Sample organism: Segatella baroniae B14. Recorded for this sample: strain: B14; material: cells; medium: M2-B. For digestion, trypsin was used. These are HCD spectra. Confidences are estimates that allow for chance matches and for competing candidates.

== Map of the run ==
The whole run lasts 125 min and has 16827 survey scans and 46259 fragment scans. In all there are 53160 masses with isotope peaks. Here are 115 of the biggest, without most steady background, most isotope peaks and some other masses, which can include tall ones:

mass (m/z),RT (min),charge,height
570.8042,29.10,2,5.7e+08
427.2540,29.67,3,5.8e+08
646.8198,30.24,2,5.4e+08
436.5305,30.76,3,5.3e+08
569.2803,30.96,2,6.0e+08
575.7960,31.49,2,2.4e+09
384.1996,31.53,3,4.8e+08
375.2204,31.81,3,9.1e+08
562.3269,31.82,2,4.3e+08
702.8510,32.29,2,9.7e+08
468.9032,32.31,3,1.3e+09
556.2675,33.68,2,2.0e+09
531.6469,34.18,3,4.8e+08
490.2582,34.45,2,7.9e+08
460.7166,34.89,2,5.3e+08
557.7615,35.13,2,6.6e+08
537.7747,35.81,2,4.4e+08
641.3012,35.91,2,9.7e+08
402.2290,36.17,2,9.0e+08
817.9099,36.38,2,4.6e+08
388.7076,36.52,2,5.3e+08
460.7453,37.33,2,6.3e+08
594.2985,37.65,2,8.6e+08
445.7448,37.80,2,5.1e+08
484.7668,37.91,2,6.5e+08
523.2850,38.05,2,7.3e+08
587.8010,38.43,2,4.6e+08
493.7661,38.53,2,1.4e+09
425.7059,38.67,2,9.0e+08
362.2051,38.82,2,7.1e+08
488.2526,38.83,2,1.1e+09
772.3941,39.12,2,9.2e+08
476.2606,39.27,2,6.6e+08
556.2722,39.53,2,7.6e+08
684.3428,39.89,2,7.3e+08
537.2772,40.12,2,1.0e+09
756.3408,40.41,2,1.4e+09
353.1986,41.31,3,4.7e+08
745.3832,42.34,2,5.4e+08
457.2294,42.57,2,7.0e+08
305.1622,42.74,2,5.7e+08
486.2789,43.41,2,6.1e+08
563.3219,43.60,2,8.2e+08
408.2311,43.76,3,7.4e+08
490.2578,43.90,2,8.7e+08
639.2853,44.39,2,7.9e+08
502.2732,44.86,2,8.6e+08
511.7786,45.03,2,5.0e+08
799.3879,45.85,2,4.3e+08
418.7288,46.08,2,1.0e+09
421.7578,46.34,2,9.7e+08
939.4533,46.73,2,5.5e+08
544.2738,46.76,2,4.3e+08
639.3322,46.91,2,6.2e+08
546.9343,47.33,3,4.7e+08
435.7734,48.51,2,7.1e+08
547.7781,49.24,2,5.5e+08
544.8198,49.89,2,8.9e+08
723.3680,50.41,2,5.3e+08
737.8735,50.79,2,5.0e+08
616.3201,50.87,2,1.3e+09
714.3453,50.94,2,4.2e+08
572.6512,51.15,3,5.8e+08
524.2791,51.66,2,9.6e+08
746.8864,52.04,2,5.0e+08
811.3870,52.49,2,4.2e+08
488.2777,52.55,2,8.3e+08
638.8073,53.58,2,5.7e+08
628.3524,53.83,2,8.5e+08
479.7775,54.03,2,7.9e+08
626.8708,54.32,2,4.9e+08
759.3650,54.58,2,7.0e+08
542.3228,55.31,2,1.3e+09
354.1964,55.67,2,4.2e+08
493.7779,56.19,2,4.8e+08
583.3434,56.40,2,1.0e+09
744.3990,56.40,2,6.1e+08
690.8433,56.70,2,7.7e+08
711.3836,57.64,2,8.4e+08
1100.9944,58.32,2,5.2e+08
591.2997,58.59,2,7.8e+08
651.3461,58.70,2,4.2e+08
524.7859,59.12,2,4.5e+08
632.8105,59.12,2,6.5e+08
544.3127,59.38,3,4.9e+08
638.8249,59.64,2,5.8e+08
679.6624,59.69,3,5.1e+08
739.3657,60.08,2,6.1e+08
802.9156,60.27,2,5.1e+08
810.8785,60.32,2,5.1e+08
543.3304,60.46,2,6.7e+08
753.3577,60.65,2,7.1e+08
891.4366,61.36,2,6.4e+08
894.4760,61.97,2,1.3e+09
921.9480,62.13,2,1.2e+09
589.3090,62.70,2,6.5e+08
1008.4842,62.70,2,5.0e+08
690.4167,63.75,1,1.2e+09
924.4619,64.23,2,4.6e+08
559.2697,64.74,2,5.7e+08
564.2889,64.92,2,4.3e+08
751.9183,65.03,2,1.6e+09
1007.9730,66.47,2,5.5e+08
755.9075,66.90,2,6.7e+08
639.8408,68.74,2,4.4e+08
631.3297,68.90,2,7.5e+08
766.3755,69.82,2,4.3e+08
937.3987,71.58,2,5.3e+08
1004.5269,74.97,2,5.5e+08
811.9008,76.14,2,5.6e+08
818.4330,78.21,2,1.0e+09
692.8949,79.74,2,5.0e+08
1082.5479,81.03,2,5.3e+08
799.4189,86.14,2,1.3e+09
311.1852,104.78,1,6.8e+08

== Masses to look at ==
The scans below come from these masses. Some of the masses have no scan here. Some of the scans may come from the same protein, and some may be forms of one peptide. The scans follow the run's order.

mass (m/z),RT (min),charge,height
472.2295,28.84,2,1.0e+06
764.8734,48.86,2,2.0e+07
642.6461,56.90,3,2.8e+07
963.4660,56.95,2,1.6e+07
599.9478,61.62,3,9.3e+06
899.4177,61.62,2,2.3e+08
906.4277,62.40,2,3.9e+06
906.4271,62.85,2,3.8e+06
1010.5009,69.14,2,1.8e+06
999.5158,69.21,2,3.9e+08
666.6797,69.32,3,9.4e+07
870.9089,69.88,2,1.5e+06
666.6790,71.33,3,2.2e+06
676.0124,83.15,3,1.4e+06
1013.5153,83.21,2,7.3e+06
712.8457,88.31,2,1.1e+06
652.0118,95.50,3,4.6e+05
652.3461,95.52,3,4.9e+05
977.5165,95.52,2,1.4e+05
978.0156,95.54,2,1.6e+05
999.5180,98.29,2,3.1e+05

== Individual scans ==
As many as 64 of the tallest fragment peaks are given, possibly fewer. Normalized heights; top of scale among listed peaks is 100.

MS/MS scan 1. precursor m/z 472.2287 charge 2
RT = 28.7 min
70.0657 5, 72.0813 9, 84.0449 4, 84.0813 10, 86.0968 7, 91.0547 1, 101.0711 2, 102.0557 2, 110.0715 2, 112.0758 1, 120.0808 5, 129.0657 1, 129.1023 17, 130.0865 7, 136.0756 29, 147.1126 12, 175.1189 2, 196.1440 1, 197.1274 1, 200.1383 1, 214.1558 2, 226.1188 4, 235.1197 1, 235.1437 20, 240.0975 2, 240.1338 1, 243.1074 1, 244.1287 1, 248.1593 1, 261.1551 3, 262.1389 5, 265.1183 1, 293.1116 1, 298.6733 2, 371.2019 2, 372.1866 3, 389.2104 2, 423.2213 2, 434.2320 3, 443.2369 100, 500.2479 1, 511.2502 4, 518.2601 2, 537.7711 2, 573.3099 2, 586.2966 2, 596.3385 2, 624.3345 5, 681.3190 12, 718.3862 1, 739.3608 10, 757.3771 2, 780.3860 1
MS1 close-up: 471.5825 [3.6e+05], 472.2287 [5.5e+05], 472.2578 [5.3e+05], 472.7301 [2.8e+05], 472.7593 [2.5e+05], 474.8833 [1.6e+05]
Assignments: 147.11 y1, 261.16 y2, 389.21 y3, 518.26 y4, 681.32 y5, 780.39 y6, 129.10 y1-18, 130.09 y1-17, 244.13 y2-17, 371.20 y3-18, 372.19 y3-17, 500.25 y4-18, 235.14 a2, 72.08 imm(V), 84.04 imm(E-18), 84.08 imm(K-17), 101.07 imm(Q), 102.06 imm(E), 136.08 imm(Y)
Sequence: YVYEQNK, probability 0.99

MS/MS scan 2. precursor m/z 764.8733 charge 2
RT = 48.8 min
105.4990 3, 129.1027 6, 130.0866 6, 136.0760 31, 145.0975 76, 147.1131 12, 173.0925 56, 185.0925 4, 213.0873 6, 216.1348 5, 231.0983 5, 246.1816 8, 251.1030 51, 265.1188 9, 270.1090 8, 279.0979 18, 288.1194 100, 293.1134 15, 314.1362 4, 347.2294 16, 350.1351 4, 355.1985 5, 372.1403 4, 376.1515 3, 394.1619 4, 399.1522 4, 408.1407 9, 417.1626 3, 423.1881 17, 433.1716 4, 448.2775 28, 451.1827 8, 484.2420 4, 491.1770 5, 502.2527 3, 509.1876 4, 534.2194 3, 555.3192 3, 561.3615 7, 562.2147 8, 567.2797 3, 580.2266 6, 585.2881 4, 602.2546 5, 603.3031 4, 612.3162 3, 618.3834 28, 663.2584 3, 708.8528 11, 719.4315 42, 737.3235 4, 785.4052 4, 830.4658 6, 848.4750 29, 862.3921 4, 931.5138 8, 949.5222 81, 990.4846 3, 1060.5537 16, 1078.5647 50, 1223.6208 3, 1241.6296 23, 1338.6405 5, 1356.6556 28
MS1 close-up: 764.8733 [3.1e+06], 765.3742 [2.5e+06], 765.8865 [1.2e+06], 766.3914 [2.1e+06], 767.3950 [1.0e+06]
Assignments: 147.11 y1, 246.18 y2, 347.23 y3, 448.28 y4, 561.36 y5, 618.38 y6, 719.43 y7, 848.48 y8, 949.52 y9, 1078.56 y10, 1241.63 y11, 1356.66 y12, 173.09 b2, 288.12 b3, 451.18 b4, 580.23 b5, 129.10 y1-18, 130.09 y1-17, 830.47 y8-18, 931.51 y9-18, 1060.55 y10-18, 1223.62 y11-18, 612.32 y11-18^2, 1338.64 y12-18, 270.11 b3-18, 433.17 b4-18, 562.21 b5-18, 663.26 b6-18, 145.10 a2, 423.19 a4, 213.09 int. ET-18, 231.10 int. ET, 251.10 int. DY-28, 265.12 int. YE-28, 279.10 int. DY, 293.11 int. YE, 350.14 int. ADY, 376.15 int. YET-18, 394.16 int. YET, 408.14 int. DYE, 509.19 int. DYET, 136.08 imm(Y)
Sequence: TADYETETGLTTVK, probability 0.99

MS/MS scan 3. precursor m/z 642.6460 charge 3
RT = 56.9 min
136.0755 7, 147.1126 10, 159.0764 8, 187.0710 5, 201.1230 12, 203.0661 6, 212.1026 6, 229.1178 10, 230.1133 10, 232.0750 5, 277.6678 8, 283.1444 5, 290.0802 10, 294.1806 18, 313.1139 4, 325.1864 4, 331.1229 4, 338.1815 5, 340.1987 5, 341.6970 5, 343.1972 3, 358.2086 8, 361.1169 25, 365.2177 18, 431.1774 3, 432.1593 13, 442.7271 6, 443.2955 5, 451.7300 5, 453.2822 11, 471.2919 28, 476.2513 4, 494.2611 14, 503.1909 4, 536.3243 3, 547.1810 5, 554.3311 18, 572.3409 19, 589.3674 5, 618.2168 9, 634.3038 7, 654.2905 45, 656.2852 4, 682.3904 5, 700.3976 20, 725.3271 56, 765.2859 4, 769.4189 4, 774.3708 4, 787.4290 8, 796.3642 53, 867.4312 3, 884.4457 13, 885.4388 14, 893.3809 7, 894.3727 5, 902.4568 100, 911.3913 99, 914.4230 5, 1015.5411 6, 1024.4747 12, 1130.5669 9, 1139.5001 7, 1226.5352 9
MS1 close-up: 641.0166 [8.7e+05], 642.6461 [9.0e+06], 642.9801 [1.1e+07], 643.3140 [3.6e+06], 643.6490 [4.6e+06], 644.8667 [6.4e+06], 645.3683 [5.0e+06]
Assignments: 147.11 y1, 294.18 y2, 365.22 y3, 494.26 y4, 654.29 y5, 725.33 y6, 796.36 y7, 911.39 y8, 1024.47 y9, 1139.50 y10, 1226.54 y11, 358.21 b4, 471.29 b5, 572.34 b6, 700.40 b7, 787.43 b8, 902.46 b9, 451.73 b9^2, 1015.54 b10, 1130.57 b11, 476.25 y4-18, 893.38 y8-18, 894.37 y8-17, 340.20 b4-18, 453.28 b5-18, 554.33 b6-18, 277.67 b6-18^2, 682.39 b7-18, 341.70 b7-18^2, 769.42 b8-18, 884.45 b9-18, 442.73 b9-18^2, 443.30 a5, 159.08 int. GT, 187.07 int. DA, 201.12 int. DI-28, 203.07 int. SD, 212.10 int. TQ-18, 229.12 int. DI, 230.11 int. TQ, 232.08 int. AC[Carbamidomethyl], 290.08 int. C[Carbamidomethyl]E, 313.11 int. QSD-18, 325.19 int. LTQ-18, 331.12 int. QSD, 343.20 int. LTQ, 361.12 int. AC[Carbamidomethyl]E, 431.18 int. SDID
Sequence: KAGTLTQSDIDAAC[Carbamidomethyl]EAFK, probability 0.99

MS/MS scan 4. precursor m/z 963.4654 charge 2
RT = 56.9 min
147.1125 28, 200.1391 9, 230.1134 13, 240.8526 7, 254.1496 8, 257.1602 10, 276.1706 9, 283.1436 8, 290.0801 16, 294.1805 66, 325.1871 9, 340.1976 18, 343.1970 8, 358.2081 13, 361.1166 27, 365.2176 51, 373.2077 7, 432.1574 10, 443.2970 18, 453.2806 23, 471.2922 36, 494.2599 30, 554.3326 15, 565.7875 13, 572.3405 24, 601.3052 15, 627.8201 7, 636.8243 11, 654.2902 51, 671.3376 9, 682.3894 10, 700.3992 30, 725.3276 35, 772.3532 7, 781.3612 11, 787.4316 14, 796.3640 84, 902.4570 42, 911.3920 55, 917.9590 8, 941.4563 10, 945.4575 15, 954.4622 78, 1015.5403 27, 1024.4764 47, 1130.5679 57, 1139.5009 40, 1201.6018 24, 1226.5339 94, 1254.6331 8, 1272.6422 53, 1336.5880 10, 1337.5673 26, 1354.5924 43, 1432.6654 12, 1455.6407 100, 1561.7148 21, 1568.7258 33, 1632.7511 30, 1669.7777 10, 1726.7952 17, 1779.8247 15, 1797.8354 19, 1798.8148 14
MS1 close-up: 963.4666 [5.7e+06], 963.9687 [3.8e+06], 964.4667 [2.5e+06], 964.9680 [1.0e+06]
Same neutral mass as scan 3, at another charge and at about the same time. The peaks in common include that scan's y4, y5, y6, y7, y8, y9, y10 and y11.
Assignments: 147.11 y1, 294.18 y2, 365.22 y3, 494.26 y4, 654.29 y5, 725.33 y6, 796.36 y7, 911.39 y8, 1024.48 y9, 1139.50 y10, 1226.53 y11, 1354.59 y12, 1455.64 y13, 1568.73 y14, 1669.78 y15, 1726.80 y16, 1797.84 y17, 200.14 b2, 257.16 b3, 358.21 b4, 471.29 b5, 572.34 b6, 700.40 b7, 787.43 b8, 902.46 b9, 1015.54 b10, 1130.57 b11, 565.79 b11^2, 1201.60 b12, 601.31 b12^2, 1272.64 b13, 636.82 b13^2, 1432.67 b14, 1561.71 b15, 781.36 b15^2, 1632.75 b16, 1779.82 b17, 276.17 y2-18, 1336.59 y12-18, 1337.57 y12-17, 340.20 b4-18, 453.28 b5-18, 554.33 b6-18, 682.39 b7-18, 1254.63 b13-18, 627.82 b13-18^2, 772.35 b15-18^2, 443.30 a5, 954.46 precursor-18^2, 230.11 int. TQ, 290.08 int. C[Carbamidomethyl]E, 325.19 int. LTQ-18, 343.20 int. LTQ, 361.12 int. AC[Carbamidomethyl]E, 373.21 int. GTLT, 432.16 int. AAC[Carbamidomethyl]E
Sequence: KAGTLTQSDIDAAC[Carbamidomethyl]EAFK, probability 0.99

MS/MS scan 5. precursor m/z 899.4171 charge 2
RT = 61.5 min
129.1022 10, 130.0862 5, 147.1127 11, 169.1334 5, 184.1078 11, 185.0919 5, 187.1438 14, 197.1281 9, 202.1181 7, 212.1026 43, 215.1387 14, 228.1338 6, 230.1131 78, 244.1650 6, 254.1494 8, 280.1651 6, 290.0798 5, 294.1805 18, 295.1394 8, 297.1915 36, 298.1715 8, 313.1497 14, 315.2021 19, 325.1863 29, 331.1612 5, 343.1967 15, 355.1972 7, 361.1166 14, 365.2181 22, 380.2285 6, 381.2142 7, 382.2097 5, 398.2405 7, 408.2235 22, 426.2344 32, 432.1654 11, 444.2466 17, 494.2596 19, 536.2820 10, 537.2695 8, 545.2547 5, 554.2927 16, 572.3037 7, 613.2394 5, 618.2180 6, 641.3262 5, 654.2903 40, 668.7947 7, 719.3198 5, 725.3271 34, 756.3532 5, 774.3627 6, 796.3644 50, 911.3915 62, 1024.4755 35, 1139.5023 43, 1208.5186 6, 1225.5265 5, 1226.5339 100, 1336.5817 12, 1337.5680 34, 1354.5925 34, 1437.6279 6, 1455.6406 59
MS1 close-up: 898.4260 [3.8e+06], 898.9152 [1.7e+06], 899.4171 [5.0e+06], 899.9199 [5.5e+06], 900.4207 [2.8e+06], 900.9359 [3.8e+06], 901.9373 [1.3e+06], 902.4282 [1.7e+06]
Relative to scan 3, this peptide measures about 128.10 Da lighter. Recurring here: that scan's y4, y5, y6, y7, y8, y9, y10 and y11. Moved by the same mass: scan 3's b4 to 230.11 (b3 here), b5 to 343.20 (b4 here), b6 to 444.25 (b5 here), b7 to 572.30 (b6 here), b9 to 774.36 (b8 here).
Assignments: 147.11 y1, 294.18 y2, 365.22 y3, 494.26 y4, 654.29 y5, 725.33 y6, 796.36 y7, 911.39 y8, 1024.48 y9, 1139.50 y10, 1226.53 y11, 1354.59 y12, 1455.64 y13, 230.11 b3, 343.20 b4, 444.25 b5, 572.30 b6, 774.36 b8, 129.10 y1-18, 130.09 y1-17, 1208.52 y11-18, 1336.58 y12-18, 1337.57 y12-17, 668.79 y12-18^2, 1437.63 y13-18, 719.32 y13-18^2, 212.10 b3-18, 325.19 b4-18, 426.23 b5-18, 554.29 b6-18, 641.33 b7-18, 756.35 b8-18, 202.12 a3, 315.20 a4, 187.14 int. TL-28, 197.13 int. TL-18, 215.14 int. TL, 290.08 int. C[Carbamidomethyl]E, 361.12 int. AC[Carbamidomethyl]E
Sequence: AGTLTQSDIDAAC[Carbamidomethyl]EAFK, probability 0.99

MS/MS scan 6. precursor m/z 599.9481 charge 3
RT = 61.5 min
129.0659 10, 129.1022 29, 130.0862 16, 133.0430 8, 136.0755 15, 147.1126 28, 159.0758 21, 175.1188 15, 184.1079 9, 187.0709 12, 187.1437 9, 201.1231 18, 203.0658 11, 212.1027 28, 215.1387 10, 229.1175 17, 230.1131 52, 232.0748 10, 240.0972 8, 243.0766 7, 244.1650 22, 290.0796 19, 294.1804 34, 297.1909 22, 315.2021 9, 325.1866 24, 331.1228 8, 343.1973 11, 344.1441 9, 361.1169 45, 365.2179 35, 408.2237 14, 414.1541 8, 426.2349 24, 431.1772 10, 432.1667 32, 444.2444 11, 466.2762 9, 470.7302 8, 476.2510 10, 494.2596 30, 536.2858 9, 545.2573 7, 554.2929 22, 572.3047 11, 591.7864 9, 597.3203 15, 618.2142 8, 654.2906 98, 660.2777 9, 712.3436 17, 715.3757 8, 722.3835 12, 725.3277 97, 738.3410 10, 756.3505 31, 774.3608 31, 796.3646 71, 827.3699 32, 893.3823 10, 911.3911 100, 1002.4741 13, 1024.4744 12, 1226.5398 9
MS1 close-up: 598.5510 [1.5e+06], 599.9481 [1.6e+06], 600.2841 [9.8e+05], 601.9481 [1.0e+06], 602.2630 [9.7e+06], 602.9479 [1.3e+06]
Same neutral mass as scan 5, in a different charge state and at about the same time. Recurring here: that scan's y3, y4, y5, y6, y7, y8, y9 and y11.
Assignments: 147.11 y1, 294.18 y2, 365.22 y3, 494.26 y4, 654.29 y5, 725.33 y6, 796.36 y7, 911.39 y8, 1024.47 y9, 1226.54 y11, 129.07 b2, 230.11 b3, 343.20 b4, 444.24 b5, 572.30 b6, 774.36 b8, 1002.47 b10, 129.10 y1-18, 130.09 y1-17, 476.25 y4-18, 893.38 y8-18, 212.10 b3-18, 325.19 b4-18, 426.23 b5-18, 554.29 b6-18, 756.35 b8-18, 315.20 a4, 159.08 int. GT, 187.07 int. DA, 187.14 int. TL-28, 201.12 int. DI-28, 203.07 int. SD, 215.14 int. TL, 229.12 int. DI, 232.07 int. AC[Carbamidomethyl], 290.08 int. C[Carbamidomethyl]E, 331.12 int. QSD, 344.14 int. DID, 361.12 int. AC[Carbamidomethyl]E, 431.18 int. SDID, 133.04 imm(C(cam))
Sequence: AGTLTQSDIDAAC[Carbamidomethyl]EAFK, probability 0.99

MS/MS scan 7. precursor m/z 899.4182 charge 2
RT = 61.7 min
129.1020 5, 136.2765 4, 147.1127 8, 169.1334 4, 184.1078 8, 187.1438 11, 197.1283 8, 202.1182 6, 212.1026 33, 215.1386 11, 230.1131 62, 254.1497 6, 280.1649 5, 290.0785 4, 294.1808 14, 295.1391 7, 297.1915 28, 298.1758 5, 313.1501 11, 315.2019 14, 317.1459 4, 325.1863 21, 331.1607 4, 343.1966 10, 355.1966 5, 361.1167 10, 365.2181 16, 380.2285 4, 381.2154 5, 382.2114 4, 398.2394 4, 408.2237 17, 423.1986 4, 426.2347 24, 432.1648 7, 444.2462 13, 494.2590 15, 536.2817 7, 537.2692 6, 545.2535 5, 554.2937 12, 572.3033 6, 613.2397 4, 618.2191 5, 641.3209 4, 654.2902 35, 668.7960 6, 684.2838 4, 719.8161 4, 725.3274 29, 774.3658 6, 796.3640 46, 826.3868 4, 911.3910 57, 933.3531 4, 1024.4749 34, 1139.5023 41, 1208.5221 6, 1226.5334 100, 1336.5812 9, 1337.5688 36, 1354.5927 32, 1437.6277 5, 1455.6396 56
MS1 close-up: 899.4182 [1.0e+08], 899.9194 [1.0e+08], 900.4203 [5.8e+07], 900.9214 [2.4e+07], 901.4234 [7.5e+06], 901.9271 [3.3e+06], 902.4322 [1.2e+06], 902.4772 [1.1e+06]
The same neutral mass as scan 6, at another charge and at about the same time. Recurring here: scan 6's y3, y4, y5, y6, y7, y8, y9 and y11.
Assignments: 147.11 y1, 294.18 y2, 365.22 y3, 494.26 y4, 654.29 y5, 725.33 y6, 796.36 y7, 911.39 y8, 1024.47 y9, 1139.50 y10, 1226.53 y11, 1354.59 y12, 1455.64 y13, 230.11 b3, 343.20 b4, 444.25 b5, 572.30 b6, 774.37 b8, 129.10 y1-18, 1208.52 y11-18, 1336.58 y12-18, 1337.57 y12-17, 668.80 y12-18^2, 1437.63 y13-18, 719.82 y13-17^2, 826.39 y15-18^2, 212.10 b3-18, 325.19 b4-18, 426.23 b5-18, 554.29 b6-18, 641.32 b7-18, 202.12 a3, 315.20 a4, 187.14 int. TL-28, 197.13 int. TL-18, 215.14 int. TL, 290.08 int. C[Carbamidomethyl]E, 317.15 int. TQS, 361.12 int. AC[Carbamidomethyl]E
Sequence: AGTLTQSDIDAAC[Carbamidomethyl]EAFK, probability 0.99

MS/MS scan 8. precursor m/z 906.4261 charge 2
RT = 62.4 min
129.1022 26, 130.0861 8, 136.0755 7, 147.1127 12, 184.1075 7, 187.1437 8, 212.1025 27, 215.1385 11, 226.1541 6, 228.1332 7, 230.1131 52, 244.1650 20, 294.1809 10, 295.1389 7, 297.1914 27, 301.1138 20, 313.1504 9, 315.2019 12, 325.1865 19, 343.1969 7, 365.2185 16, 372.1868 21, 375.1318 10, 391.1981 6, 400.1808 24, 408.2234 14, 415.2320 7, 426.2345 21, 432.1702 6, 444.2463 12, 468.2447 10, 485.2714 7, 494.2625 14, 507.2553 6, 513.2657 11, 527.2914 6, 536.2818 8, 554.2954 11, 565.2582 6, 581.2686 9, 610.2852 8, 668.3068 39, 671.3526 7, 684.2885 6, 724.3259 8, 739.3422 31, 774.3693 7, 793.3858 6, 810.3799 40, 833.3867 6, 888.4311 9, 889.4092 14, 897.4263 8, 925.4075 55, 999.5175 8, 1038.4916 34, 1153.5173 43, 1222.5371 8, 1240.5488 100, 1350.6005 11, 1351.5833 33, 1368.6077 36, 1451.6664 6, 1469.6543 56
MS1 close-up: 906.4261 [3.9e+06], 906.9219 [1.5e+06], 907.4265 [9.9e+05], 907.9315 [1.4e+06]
Against scan 6, this peptide measures about 14.02 Da heavier. Recurring here: scan 6's b3, b4, b5, b8, y1, y2, y3 and y4. Moved by the same mass: scan 6's y5 to 668.31, y6 to 739.34, y7 to 810.38, y8 to 925.41, y9 to 1038.49.
Assignments: 147.11 y1, 294.18 y2, 365.22 y3, 494.26 y4, 668.31 y5, 739.34 y6, 810.38 y7, 925.41 y8, 1038.49 y9, 1153.52 y10, 1240.55 y11, 1368.61 y12, 1469.65 y13, 230.11 b3, 343.20 b4, 444.25 b5, 774.37 b8, 129.10 y1-18, 130.09 y1-17, 1222.54 y11-18, 1350.60 y12-18, 1351.58 y12-17, 833.39 y15-18^2, 212.10 b3-18, 325.19 b4-18, 426.23 b5-18, 554.30 b6-18, 315.20 a4, 897.43 precursor-18^2, 187.14 int. TL-28, 215.14 int. TL, 375.13 int. AC[Propionamide]E, 432.17 int. TQSD
Sequence: AGTLTQSDIDAAC[Propionamide]EAFK, probability 0.90

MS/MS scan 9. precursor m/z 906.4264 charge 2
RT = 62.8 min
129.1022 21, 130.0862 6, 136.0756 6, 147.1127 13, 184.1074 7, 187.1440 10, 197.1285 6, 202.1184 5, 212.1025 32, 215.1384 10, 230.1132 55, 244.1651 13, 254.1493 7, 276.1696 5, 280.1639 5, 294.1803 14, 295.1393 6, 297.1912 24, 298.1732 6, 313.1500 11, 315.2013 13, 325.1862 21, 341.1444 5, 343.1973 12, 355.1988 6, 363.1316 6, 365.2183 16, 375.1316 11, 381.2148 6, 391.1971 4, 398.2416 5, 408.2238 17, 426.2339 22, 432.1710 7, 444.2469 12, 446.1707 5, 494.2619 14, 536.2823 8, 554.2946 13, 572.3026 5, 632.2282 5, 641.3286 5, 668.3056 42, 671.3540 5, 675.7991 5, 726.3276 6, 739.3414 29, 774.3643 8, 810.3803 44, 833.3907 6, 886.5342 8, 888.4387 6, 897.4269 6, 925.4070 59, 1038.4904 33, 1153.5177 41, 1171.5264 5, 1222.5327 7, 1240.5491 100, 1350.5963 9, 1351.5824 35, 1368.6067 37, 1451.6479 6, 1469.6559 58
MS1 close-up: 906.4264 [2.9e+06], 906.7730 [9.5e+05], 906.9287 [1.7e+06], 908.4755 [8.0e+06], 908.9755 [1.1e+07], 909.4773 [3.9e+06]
The same precursor as scan 8 and at about the same time. Shared peaks include scan 8's y6, y7, y8, y9, y10, y11, y12 and y13.
Assignments: 147.11 y1, 294.18 y2, 365.22 y3, 494.26 y4, 668.31 y5, 739.34 y6, 810.38 y7, 925.41 y8, 1038.49 y9, 1153.52 y10, 1240.55 y11, 1368.61 y12, 1469.66 y13, 230.11 b3, 343.20 b4, 444.25 b5, 572.30 b6, 774.36 b8, 129.10 y1-18, 130.09 y1-17, 276.17 y2-18, 1222.53 y11-18, 1350.60 y12-18, 1351.58 y12-17, 675.80 y12-18^2, 1451.65 y13-18, 726.33 y13-18^2, 833.39 y15-18^2, 212.10 b3-18, 325.19 b4-18, 426.23 b5-18, 554.29 b6-18, 641.33 b7-18, 202.12 a3, 315.20 a4, 897.43 precursor-18^2, 187.14 int. TL-28, 197.13 int. TL-18, 215.14 int. TL, 375.13 int. AC[Propionamide]E, 432.17 int. TQSD, 446.17 int. AAC[Propionamide]E
Sequence: AGTLTQSDIDAAC[Propionamide]EAFK, probability 0.90

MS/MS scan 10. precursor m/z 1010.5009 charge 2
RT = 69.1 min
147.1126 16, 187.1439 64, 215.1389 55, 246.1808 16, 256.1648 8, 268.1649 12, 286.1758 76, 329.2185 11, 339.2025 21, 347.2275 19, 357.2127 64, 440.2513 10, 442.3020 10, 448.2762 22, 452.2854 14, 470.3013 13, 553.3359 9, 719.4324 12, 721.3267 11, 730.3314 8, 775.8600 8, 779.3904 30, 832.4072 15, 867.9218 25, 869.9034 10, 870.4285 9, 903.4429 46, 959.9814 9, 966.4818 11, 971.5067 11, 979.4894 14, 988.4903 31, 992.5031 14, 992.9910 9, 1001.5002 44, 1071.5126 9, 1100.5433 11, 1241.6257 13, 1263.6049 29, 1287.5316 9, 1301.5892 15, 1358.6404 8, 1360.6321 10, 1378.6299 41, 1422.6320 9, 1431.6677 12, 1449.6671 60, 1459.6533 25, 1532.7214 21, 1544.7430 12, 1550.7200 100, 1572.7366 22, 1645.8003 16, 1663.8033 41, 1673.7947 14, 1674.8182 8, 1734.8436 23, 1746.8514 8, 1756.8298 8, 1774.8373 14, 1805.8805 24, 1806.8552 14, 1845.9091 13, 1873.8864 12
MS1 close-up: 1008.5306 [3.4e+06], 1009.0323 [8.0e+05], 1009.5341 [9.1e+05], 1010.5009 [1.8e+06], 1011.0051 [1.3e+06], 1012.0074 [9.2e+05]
Relative to scan 2, the neutral mass is about 491.26 Da heavier. Recurring here: scan 2's y1, y2, y3, y4, y7 and y11. Moved by the same mass: that scan's b3 to 779.39 (b8 here).
Assignments: 147.11 y1, 246.18 y2, 347.23 y3, 448.28 y4, 719.43 y7, 1241.63 y11, 1378.63 y12, 1449.67 y13, 1550.72 y14, 775.86 y14^2, 1663.80 y15, 832.41 y15^2, 1734.84 y16, 867.92 y16^2, 1805.88 y17, 903.44 y17^2, 959.98 y18^2, 215.14 b2, 286.18 b3, 357.21 b4, 470.30 b5, 779.39 b8, 1301.59 b12, 1459.65 b14, 1572.74 b15, 1673.79 b16, 1774.84 b17, 1873.89 b18, 329.22 y3-18, 1360.63 y12-18, 1431.67 y13-18, 1532.72 y14-18, 1645.80 y15-18, 268.16 b3-18, 339.20 b4-18, 452.29 b5-18, 553.34 b6-18, 1756.83 b17-18, 187.14 a2, 442.30 a5, 1544.74 a15, 1845.91 a18, 1001.50 precursor-18^2, 256.16 int. LAA
Sequence: TLAALTADYETETGLTTVK plus a sodium ion in place of a proton (+21.982 Da), site not determined, probability 0.90

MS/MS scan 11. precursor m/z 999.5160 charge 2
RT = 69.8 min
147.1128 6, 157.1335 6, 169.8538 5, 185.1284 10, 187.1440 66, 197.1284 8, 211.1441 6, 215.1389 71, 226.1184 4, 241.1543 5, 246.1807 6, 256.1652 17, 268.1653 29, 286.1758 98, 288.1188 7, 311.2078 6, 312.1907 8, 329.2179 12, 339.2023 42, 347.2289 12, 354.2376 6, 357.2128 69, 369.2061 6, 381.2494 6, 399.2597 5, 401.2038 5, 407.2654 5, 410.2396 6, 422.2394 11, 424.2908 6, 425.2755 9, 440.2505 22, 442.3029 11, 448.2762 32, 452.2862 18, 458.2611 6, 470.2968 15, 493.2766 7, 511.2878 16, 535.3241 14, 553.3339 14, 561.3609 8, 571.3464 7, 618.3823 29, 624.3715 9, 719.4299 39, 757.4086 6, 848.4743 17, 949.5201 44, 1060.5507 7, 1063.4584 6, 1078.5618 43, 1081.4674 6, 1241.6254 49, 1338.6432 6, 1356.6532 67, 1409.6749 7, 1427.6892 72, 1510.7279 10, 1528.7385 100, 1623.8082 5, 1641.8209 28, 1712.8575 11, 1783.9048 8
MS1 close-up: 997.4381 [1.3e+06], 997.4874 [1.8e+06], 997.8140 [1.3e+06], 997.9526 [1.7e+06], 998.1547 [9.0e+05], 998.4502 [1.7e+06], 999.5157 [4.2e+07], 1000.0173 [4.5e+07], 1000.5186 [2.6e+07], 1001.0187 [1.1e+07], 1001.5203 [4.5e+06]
Relative to scan 10, this peptide measures about 21.97 Da lighter. The peaks in common include scan 10's b4, b5, y1, y2, y3, y4, y7 and y11. Shifted by that mass: scan 10's b8 to 757.41, y12 to 1356.65, y13 to 1427.69, y14 to 1528.74, y15 to 1641.82.
Assignments: 147.11 y1, 246.18 y2, 347.23 y3, 448.28 y4, 561.36 y5, 618.38 y6, 719.43 y7, 848.47 y8, 949.52 y9, 1078.56 y10, 1241.63 y11, 1356.65 y12, 1427.69 y13, 1528.74 y14, 1641.82 y15, 1712.86 y16, 1783.90 y17, 215.14 b2, 286.18 b3, 357.21 b4, 470.30 b5, 571.35 b6, 757.41 b8, 329.22 y3-18, 1060.55 y10-18, 1338.64 y12-18, 1409.67 y13-18, 1510.73 y14-18, 1623.81 y15-18, 197.13 b2-18, 268.17 b3-18, 339.20 b4-18, 452.29 b5-18, 553.33 b6-18, 624.37 b7-18, 187.14 a2, 442.30 a5, 157.13 int. LA-28, 185.13 int. LA, 256.17 int. LAA, 288.12 int. TAD, 401.20 int. LTAD
Sequence: TLAALTADYETETGLTTVK, probability 0.99

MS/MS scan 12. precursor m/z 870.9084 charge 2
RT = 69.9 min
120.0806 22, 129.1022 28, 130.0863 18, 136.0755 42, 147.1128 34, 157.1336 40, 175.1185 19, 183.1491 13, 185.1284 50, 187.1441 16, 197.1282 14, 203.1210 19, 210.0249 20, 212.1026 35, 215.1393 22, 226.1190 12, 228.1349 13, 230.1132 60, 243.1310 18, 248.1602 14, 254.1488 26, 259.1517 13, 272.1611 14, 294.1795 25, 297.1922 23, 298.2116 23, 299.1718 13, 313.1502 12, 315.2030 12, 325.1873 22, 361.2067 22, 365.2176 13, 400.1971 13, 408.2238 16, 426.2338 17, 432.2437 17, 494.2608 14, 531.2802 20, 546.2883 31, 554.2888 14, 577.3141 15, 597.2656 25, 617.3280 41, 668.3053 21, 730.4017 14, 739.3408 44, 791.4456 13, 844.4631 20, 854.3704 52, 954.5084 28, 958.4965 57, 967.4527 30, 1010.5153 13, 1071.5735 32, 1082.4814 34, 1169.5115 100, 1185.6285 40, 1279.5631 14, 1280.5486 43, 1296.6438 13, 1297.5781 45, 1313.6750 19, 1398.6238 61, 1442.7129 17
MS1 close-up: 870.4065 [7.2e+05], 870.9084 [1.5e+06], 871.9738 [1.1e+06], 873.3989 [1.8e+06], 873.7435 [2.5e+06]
Compared with scan 5, this peptide measures about 57.02 Da lighter. The peaks in common include scan 5's b3, y1, y2, y3 and y4. Moved by the same mass: scan 5's y5 to 597.27, y6 to 668.31, y7 to 739.34, y8 to 854.37, y9 to 967.45.
Assignments: 147.11 y1, 294.18 y2, 365.22 y3, 494.26 y4, 597.27 y5, 668.31 y6, 739.34 y7, 854.37 y8, 967.45 y9, 1082.48 y10, 1169.51 y11, 1297.58 y12, 1398.62 y13, 230.11 b3, 129.10 y1-18, 130.09 y1-17, 1279.56 y12-18, 1280.55 y12-17, 212.10 b3-18, 325.19 b4-18, 426.23 b5-18, 554.29 b6-18, 187.14 int. TL-28, 197.13 int. TL-18, 215.14 int. TL, 254.15 int. GTL-18, 272.16 int. GTL, 120.08 imm(F)
Sequence: AGTLTQSDIDAACEAFK, probability 0.99

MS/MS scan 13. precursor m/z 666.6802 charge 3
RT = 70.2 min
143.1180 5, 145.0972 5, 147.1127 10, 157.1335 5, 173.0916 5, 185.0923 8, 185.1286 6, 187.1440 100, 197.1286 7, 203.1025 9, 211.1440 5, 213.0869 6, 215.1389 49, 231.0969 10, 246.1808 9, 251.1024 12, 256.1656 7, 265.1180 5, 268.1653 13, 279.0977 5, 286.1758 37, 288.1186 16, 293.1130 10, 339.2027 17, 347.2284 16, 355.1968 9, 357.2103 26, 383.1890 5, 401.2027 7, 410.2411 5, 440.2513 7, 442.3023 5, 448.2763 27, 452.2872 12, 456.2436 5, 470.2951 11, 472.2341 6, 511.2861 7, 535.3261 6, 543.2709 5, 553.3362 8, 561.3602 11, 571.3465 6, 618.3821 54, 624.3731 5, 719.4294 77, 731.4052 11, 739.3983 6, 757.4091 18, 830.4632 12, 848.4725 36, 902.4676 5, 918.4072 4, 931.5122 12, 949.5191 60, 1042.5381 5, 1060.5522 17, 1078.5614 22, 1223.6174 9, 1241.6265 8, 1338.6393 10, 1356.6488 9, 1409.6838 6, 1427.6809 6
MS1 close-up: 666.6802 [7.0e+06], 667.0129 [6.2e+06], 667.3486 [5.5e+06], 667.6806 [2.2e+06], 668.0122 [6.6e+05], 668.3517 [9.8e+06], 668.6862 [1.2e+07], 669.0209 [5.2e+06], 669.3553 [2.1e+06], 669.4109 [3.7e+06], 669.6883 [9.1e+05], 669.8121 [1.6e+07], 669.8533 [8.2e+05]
The same neutral mass as scan 11, in a different charge state and at about the same time. The peaks in common include scan 11's y6, y7, y8, y9, y10, y11, y12 and y13.
Assignments: 147.11 y1, 246.18 y2, 347.23 y3, 448.28 y4, 561.36 y5, 618.38 y6, 719.43 y7, 848.47 y8, 949.52 y9, 1078.56 y10, 1241.63 y11, 1356.65 y12, 1427.68 y13, 215.14 b2, 286.18 b3, 357.21 b4, 470.30 b5, 571.35 b6, 757.41 b8, 830.46 y8-18, 931.51 y9-18, 1060.55 y10-18, 1223.62 y11-18, 1338.64 y12-18, 1409.68 y13-18, 197.13 b2-18, 268.17 b3-18, 339.20 b4-18, 452.29 b5-18, 553.34 b6-18, 624.37 b7-18, 739.40 b8-18, 902.47 b9-18, 187.14 a2, 442.30 a5, 145.10 int. TA-28, 157.13 int. LA-28, 173.09 int. TA, 185.09 int. TT-18, 185.13 int. LA, 203.10 int. TT, 213.09 int. ET-18, 231.10 int. ET, 251.10 int. DY-28, 256.17 int. LAA, 265.12 int. YE-28, 279.10 int. DY, 288.12 int. TAD, 293.11 int. YE, 401.20 int. LTAD
Sequence: TLAALTADYETETGLTTVK, probability 0.99

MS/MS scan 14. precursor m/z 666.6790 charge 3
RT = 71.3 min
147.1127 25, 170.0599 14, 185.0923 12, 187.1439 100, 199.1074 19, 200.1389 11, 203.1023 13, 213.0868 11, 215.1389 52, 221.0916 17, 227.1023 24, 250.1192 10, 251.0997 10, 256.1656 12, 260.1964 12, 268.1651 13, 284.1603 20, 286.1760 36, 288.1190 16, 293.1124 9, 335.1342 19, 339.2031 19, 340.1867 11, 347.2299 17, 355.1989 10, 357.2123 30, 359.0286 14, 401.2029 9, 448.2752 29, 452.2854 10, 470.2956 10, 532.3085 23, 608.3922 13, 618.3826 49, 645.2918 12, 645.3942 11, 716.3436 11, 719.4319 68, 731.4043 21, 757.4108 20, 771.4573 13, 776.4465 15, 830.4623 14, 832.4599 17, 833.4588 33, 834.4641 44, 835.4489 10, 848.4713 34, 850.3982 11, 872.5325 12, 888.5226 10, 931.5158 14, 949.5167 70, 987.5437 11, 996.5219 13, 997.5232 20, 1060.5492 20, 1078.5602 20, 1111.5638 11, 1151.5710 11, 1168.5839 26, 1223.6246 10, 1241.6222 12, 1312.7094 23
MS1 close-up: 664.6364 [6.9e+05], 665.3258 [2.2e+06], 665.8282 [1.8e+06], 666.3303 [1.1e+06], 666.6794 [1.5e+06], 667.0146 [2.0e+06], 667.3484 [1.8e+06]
The same neutral mass as scan 11, at another charge, but 2 min later. The peaks in common include scan 11's y3, y4, y6, y7, y8, y9, y10 and y11.
Assignments: 147.11 y1, 347.23 y3, 448.28 y4, 618.38 y6, 719.43 y7, 848.47 y8, 949.52 y9, 1078.56 y10, 1241.62 y11, 215.14 b2, 286.18 b3, 357.21 b4, 470.30 b5, 757.41 b8, 830.46 y8-18, 931.52 y9-18, 1060.55 y10-18, 1223.62 y11-18, 268.17 b3-18, 339.20 b4-18, 452.29 b5-18, 187.14 a2, 185.09 int. TT-18, 203.10 int. TT, 256.17 int. LAA, 288.12 int. TAD, 293.11 int. YE, 401.20 int. LTAD
Sequence: TLAALTADYETETGLTTVK, probability 0.99

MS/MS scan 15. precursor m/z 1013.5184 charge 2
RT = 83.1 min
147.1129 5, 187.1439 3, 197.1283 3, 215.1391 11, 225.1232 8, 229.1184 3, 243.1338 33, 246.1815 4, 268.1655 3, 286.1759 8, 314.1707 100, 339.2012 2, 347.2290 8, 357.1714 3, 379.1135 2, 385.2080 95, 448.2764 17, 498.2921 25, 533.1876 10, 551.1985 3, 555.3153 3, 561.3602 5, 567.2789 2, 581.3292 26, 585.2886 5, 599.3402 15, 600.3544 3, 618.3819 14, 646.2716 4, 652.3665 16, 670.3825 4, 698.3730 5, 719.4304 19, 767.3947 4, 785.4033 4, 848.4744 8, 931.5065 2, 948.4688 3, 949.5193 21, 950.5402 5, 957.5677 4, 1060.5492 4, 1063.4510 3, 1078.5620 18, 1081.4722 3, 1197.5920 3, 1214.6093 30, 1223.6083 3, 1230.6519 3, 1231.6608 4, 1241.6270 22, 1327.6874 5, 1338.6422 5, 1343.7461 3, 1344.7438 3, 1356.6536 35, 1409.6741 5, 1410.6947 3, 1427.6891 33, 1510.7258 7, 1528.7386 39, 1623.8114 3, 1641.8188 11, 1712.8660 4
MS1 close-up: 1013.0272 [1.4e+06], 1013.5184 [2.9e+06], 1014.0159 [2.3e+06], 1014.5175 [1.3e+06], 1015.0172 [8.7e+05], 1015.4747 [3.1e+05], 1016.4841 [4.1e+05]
Against scan 13, the neutral mass is about 28.00 Da heavier. Shared peaks include scan 13's y6, y7, y8, y9, y10, y11, y12 and y13. Shifted by that mass: that scan's b3 to 314.17, b4 to 385.21, b5 to 498.29, b6 to 599.34, b8 to 785.40.
Assignments: 147.11 y1, 246.18 y2, 347.23 y3, 448.28 y4, 561.36 y5, 618.38 y6, 719.43 y7, 848.47 y8, 949.52 y9, 1078.56 y10, 1241.63 y11, 1356.65 y12, 1427.69 y13, 1528.74 y14, 1641.82 y15, 1712.87 y16, 243.13 b2, 314.17 b3, 385.21 b4, 498.29 b5, 599.34 b6, 670.38 b7, 785.40 b8, 948.47 b9, 931.51 y9-18, 1060.55 y10-18, 1223.61 y11-18, 1338.64 y12-18, 1409.67 y13-18, 1510.73 y14-18, 1623.81 y15-18, 225.12 b2-18, 581.33 b6-18, 652.37 b7-18, 767.39 b8-18, 215.14 a2, 286.18 a3
Sequence: [Formyl]-TLAALTADYETETGLTTVK, probability 0.75; alternatively T[Formyl]LAALTADYETETGLTTVK, probability 0.10

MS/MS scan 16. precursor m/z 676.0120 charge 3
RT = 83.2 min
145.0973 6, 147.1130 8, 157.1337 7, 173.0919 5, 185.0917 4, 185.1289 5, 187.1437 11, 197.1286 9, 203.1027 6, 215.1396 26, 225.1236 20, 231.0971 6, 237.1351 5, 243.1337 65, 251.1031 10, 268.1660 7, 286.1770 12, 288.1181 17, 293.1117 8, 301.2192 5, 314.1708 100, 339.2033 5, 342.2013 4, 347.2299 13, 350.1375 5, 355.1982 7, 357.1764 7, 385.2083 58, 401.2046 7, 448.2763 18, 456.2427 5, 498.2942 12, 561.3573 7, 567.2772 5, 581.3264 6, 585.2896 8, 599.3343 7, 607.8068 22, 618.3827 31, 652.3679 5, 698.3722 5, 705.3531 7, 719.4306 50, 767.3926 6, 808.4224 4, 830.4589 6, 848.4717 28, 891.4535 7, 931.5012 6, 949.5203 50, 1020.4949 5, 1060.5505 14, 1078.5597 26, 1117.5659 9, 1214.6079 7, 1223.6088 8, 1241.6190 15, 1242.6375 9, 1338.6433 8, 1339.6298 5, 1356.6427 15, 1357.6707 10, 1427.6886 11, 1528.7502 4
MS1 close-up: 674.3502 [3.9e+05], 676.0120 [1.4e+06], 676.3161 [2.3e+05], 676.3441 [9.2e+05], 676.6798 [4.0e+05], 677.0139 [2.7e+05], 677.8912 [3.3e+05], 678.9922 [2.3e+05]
Against scan 13, this peptide measures about 28.00 Da heavier. Recurring here: scan 13's y6, y7, y8, y9, y10, y11, y12 and y13. Moved by the same mass: scan 13's b2 to 243.13, b3 to 314.17, b4 to 385.21, b5 to 498.29, b6 to 599.33.
Assignments: 147.11 y1, 347.23 y3, 448.28 y4, 561.36 y5, 618.38 y6, 719.43 y7, 848.47 y8, 949.52 y9, 1078.56 y10, 1241.62 y11, 1356.64 y12, 1427.69 y13, 1528.75 y14, 243.13 b2, 314.17 b3, 385.21 b4, 498.29 b5, 599.33 b6, 830.46 y8-18, 931.50 y9-18, 1060.55 y10-18, 1223.61 y11-18, 1338.64 y12-18, 1339.63 y12-17, 225.12 b2-18, 581.33 b6-18, 652.37 b7-18, 767.39 b8-18, 215.14 a2, 286.18 a3, 145.10 int. TA-28, 157.13 int. LA-28, 173.09 int. TA, 185.09 int. TT-18, 185.13 int. LA, 203.10 int. TT, 231.10 int. ET, 288.12 int. TAD, 293.11 int. YE, 350.14 int. ADY, 401.20 int. LTAD
Sequence: [Formyl]-TLAALTADYETETGLTTVK, probability 0.85; alternatively other, probability 0.15

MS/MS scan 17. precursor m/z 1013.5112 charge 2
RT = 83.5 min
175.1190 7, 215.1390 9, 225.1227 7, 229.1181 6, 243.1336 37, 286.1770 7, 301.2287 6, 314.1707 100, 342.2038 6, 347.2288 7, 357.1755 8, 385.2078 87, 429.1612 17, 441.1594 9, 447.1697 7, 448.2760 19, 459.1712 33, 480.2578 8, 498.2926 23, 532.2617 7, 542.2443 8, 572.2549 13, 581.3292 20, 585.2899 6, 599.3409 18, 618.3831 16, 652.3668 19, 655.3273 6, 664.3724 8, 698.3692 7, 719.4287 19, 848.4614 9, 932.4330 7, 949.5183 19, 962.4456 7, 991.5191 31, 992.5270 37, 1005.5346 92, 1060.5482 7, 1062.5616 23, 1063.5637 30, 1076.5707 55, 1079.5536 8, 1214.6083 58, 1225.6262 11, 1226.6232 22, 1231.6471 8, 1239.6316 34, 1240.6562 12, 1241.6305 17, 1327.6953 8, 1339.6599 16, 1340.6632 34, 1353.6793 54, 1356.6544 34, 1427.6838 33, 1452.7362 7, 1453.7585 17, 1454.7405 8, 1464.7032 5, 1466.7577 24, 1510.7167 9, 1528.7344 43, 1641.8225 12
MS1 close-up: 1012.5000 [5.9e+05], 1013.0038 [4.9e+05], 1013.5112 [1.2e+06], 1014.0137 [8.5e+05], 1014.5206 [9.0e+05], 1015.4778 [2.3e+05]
Same neutral mass as scan 16, at another charge and at about the same time. Recurring here: scan 16's y4, y6, y7, y9, y11, y12, y13 and y14.
Assignments: 347.23 y3, 448.28 y4, 618.38 y6, 719.43 y7, 949.52 y9, 1241.63 y11, 1356.65 y12, 1427.68 y13, 1528.73 y14, 1641.82 y15, 243.13 b2, 314.17 b3, 385.21 b4, 498.29 b5, 599.34 b6, 1060.55 y10-18, 1510.72 y14-18, 225.12 b2-18, 581.33 b6-18, 652.37 b7-18, 215.14 a2, 286.18 a3
Sequence: [Formyl]-TLAALTADYETETGLTTVK, probability 0.75; alternatively T[Formyl]LAALTADYETETGLTTVK, probability 0.15

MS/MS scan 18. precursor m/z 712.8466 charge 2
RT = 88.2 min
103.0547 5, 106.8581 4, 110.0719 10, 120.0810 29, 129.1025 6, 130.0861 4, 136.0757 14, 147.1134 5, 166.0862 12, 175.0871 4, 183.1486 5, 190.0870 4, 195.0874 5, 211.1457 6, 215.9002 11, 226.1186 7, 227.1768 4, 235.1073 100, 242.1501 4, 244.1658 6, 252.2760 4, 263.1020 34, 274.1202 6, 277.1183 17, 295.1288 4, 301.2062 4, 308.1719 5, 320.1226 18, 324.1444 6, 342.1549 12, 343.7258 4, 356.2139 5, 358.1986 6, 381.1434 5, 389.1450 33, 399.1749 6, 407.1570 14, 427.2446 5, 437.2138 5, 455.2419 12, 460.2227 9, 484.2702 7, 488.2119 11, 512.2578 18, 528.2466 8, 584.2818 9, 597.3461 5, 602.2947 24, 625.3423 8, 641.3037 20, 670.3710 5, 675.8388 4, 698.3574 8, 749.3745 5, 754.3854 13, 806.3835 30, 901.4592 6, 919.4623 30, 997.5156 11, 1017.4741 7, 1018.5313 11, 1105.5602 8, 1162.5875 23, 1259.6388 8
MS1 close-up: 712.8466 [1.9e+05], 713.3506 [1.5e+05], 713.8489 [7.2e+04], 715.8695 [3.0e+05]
Assignments: 166.09 y1, 295.13 y2, 602.29 y5, 749.37 y6, 806.38 y7, 919.46 y8, 1018.53 y9, 1105.56 y10, 1162.59 y11, 263.10 b2, 320.12 b3, 407.16 b4, 1017.47 b10, 277.12 y2-18, 584.28 y5-18, 901.46 y8-18, 389.15 b4-18, 488.21 b5-18, 235.11 a2, 195.09 int. HG, 308.17 int. HGL, 342.15 int. GFH, 399.17 int. GFHG, 437.21 int. HGLE, 455.24 int. LGFH, 110.07 imm(H), 120.08 imm(F)
Sequence: DFGSVLGFHGLEF, probability 0.99

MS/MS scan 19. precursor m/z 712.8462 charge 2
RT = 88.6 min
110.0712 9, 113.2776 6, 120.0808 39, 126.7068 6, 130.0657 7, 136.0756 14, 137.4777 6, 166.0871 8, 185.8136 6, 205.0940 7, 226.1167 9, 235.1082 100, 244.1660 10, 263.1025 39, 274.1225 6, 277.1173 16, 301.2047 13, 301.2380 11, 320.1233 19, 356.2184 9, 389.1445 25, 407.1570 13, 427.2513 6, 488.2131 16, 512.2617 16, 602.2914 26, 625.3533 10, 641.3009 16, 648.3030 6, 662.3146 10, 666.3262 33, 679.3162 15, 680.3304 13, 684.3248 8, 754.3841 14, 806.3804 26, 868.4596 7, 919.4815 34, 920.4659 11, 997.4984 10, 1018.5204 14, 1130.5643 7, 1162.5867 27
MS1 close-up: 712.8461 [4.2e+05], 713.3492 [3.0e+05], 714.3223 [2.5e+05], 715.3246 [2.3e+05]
The same precursor as scan 18 and at about the same time. Shared peaks include scan 18's b2, b3, b4, y1, y5, y7, y9 and y11.
Assignments: 166.09 y1, 602.29 y5, 806.38 y7, 1018.52 y9, 1162.59 y11, 263.10 b2, 320.12 b3, 407.16 b4, 1130.56 b11, 277.12 y2-18, 389.14 b4-18, 488.21 b5-18, 235.11 a2, 110.07 imm(H), 120.08 imm(F)
Sequence: DFGSVLGFHGLEF, probability 0.99

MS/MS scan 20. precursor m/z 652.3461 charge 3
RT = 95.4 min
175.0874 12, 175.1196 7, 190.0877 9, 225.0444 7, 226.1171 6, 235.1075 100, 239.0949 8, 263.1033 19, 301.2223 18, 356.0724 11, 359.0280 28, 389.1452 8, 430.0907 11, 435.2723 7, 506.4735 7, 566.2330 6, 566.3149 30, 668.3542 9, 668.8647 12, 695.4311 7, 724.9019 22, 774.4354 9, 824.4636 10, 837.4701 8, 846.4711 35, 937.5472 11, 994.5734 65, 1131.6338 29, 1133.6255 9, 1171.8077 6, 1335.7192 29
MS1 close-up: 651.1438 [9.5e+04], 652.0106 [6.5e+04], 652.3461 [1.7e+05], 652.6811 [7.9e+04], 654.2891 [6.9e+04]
Assignments: 175.12 y1, 435.27 y3, 695.43 y5, 824.46 y6, 937.55 y7, 994.57 y8, 1131.63 y9, 566.31 y9^2, 1335.72 y11, 668.35 y11^2, 724.90 y12^2, 774.44 y13^2, 846.47 y15^2, 263.10 b2, 837.47 y15-18^2, 389.15 b4-18, 235.11 a2
Sequence: DFGSVLGFHGLEFILFR picked at isotope +1, probability 0.99

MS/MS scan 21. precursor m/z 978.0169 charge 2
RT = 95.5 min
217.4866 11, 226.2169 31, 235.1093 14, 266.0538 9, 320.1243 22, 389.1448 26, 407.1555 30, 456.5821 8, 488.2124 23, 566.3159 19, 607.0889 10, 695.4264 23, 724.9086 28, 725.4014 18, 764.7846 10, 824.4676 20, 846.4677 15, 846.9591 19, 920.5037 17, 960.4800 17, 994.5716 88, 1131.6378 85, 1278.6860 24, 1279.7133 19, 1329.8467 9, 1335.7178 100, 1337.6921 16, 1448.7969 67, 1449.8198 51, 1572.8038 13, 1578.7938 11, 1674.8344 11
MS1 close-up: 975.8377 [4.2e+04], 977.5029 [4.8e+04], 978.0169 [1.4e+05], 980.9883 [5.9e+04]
Assignments: 695.43 y5, 824.47 y6, 994.57 y8, 1131.64 y9, 566.32 y9^2, 1278.69 y10, 1335.72 y11, 1448.80 y12, 724.91 y12^2, 846.47 y15^2, 320.12 b3, 407.16 b4, 389.14 b4-18, 488.21 b5-18, 235.11 a2
Sequence: DFGSVLGFHGLEFILFR picked at isotope +1, probability 0.99

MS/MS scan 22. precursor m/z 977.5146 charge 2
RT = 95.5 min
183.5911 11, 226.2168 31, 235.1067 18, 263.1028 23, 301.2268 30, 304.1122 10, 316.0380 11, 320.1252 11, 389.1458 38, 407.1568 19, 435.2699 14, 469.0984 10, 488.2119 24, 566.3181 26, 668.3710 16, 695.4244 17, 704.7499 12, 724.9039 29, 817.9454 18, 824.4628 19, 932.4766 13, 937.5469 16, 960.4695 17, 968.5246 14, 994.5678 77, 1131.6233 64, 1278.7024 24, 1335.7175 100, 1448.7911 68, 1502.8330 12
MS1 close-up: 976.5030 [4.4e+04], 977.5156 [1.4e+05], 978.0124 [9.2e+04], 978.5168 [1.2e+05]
Compared with scan 18, this peptide measures about 529.34 Da heavier. Recurring here: that scan's b2, b3 and b4. Moved by the same mass: that scan's y1 to 695.42 (y5 here), y2 to 824.46 (y6 here), y5 to 1131.62 (y9 here), y6 to 1278.70 (y10 here), y7 to 1335.72 (y11 here).
Assignments: 435.27 y3, 695.42 y5, 824.46 y6, 937.55 y7, 994.57 y8, 1131.62 y9, 566.32 y9^2, 1278.70 y10, 1335.72 y11, 668.37 y11^2, 1448.79 y12, 724.90 y12^2, 817.95 y14^2, 263.10 b2, 320.13 b3, 407.16 b4, 960.47 b9, 389.15 b4-18, 488.21 b5-18, 235.11 a2, 968.52 precursor-18^2
Sequence: DFGSVLGFHGLEFILFR, probability 0.99

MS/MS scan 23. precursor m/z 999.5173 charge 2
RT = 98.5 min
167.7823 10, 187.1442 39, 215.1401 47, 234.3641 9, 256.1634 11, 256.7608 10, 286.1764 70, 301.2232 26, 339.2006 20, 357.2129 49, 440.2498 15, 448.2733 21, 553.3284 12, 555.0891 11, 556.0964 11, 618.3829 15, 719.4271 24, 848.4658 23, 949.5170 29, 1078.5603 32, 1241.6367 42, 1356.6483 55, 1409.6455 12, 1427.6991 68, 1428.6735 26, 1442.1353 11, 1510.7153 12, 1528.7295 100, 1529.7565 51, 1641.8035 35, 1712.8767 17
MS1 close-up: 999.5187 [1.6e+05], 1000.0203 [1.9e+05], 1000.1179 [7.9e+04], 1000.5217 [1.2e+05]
The same neutral mass as scan 13, at another charge, but 28 min later. Recurring here: scan 13's y6, y7, y8, y9, y10, y11, y12 and y13.
Assignments: 448.27 y4, 618.38 y6, 719.43 y7, 848.47 y8, 949.52 y9, 1078.56 y10, 1241.64 y11, 1356.65 y12, 1427.70 y13, 1528.73 y14, 1641.80 y15, 1712.88 y16, 215.14 b2, 286.18 b3, 357.21 b4, 1510.72 y14-18, 339.20 b4-18, 553.33 b6-18, 187.14 a2, 256.16 int. LAA
Sequence: TLAALTADYETETGLTTVK, probability 0.99

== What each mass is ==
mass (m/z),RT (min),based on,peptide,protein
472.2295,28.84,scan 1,YVYEQNK,Putative lipoprotein (D8DZR1)
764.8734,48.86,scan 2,TADYETETGLTTVK,Putative lipoprotein (D8DZR1)
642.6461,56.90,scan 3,KAGTLTQSDIDAAC[Carbamidomethyl]EAFK,Putative lipoprotein (D8DZR1)
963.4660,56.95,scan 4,KAGTLTQSDIDAAC[Carbamidomethyl]EAFK,Putative lipoprotein (D8DZR1)
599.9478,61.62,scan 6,AGTLTQSDIDAAC[Carbamidomethyl]EAFK,Putative lipoprotein (D8DZR1)
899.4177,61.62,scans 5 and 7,AGTLTQSDIDAAC[Carbamidomethyl]EAFK,Putative lipoprotein (D8DZR1)
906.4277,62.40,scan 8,AGTLTQSDIDAAC[Propionamide]EAFK,Putative lipoprotein (D8DZR1)
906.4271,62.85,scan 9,AGTLTQSDIDAAC[Propionamide]EAFK,Putative lipoprotein (D8DZR1)
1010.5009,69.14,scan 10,TLAALTADYETETGLTTVK with a sodium ion in place of a proton (+21.982 Da) (unlocalised),Putative lipoprotein (D8DZR1)
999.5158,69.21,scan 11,TLAALTADYETETGLTTVK,Putative lipoprotein (D8DZR1)
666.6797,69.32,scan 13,TLAALTADYETETGLTTVK,Putative lipoprotein (D8DZR1)
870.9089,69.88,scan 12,AGTLTQSDIDAACEAFK,Putative lipoprotein (D8DZR1)
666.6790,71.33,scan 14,TLAALTADYETETGLTTVK,Putative lipoprotein (D8DZR1)
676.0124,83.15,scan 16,[Formyl]-TLAALTADYETETGLTTVK,Putative lipoprotein (D8DZR1)
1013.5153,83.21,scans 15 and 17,[Formyl]-TLAALTADYETETGLTTVK (site uncertain),Putative lipoprotein (D8DZR1)
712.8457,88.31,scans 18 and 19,DFGSVLGFHGLEF,Putative lipoprotein (D8DZR1)
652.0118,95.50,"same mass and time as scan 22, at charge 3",DFGSVLGFHGLEFILFR,Putative lipoprotein (D8DZR1)
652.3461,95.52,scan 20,DFGSVLGFHGLEFILFR picked at isotope +1,Putative lipoprotein (D8DZR1)
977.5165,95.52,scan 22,DFGSVLGFHGLEFILFR,Putative lipoprotein (D8DZR1)
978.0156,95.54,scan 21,DFGSVLGFHGLEFILFR picked at isotope +1,Putative lipoprotein (D8DZR1)
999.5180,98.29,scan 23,TLAALTADYETETGLTTVK,Putative lipoprotein (D8DZR1)

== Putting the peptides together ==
- Scans 1, 2, 3, 4, 5, 6, 7, 8, 9, 10, 11, 12, 13, 14, 15, 16, 17, 18, 19, 20, 21, 22 and 23: 7 peptides of Putative lipoprotein (PBR_0668, D8DZR1, Segatella baroniae). These scans cover residues 80-97, 154-177 and 183-201 of its 434 residues.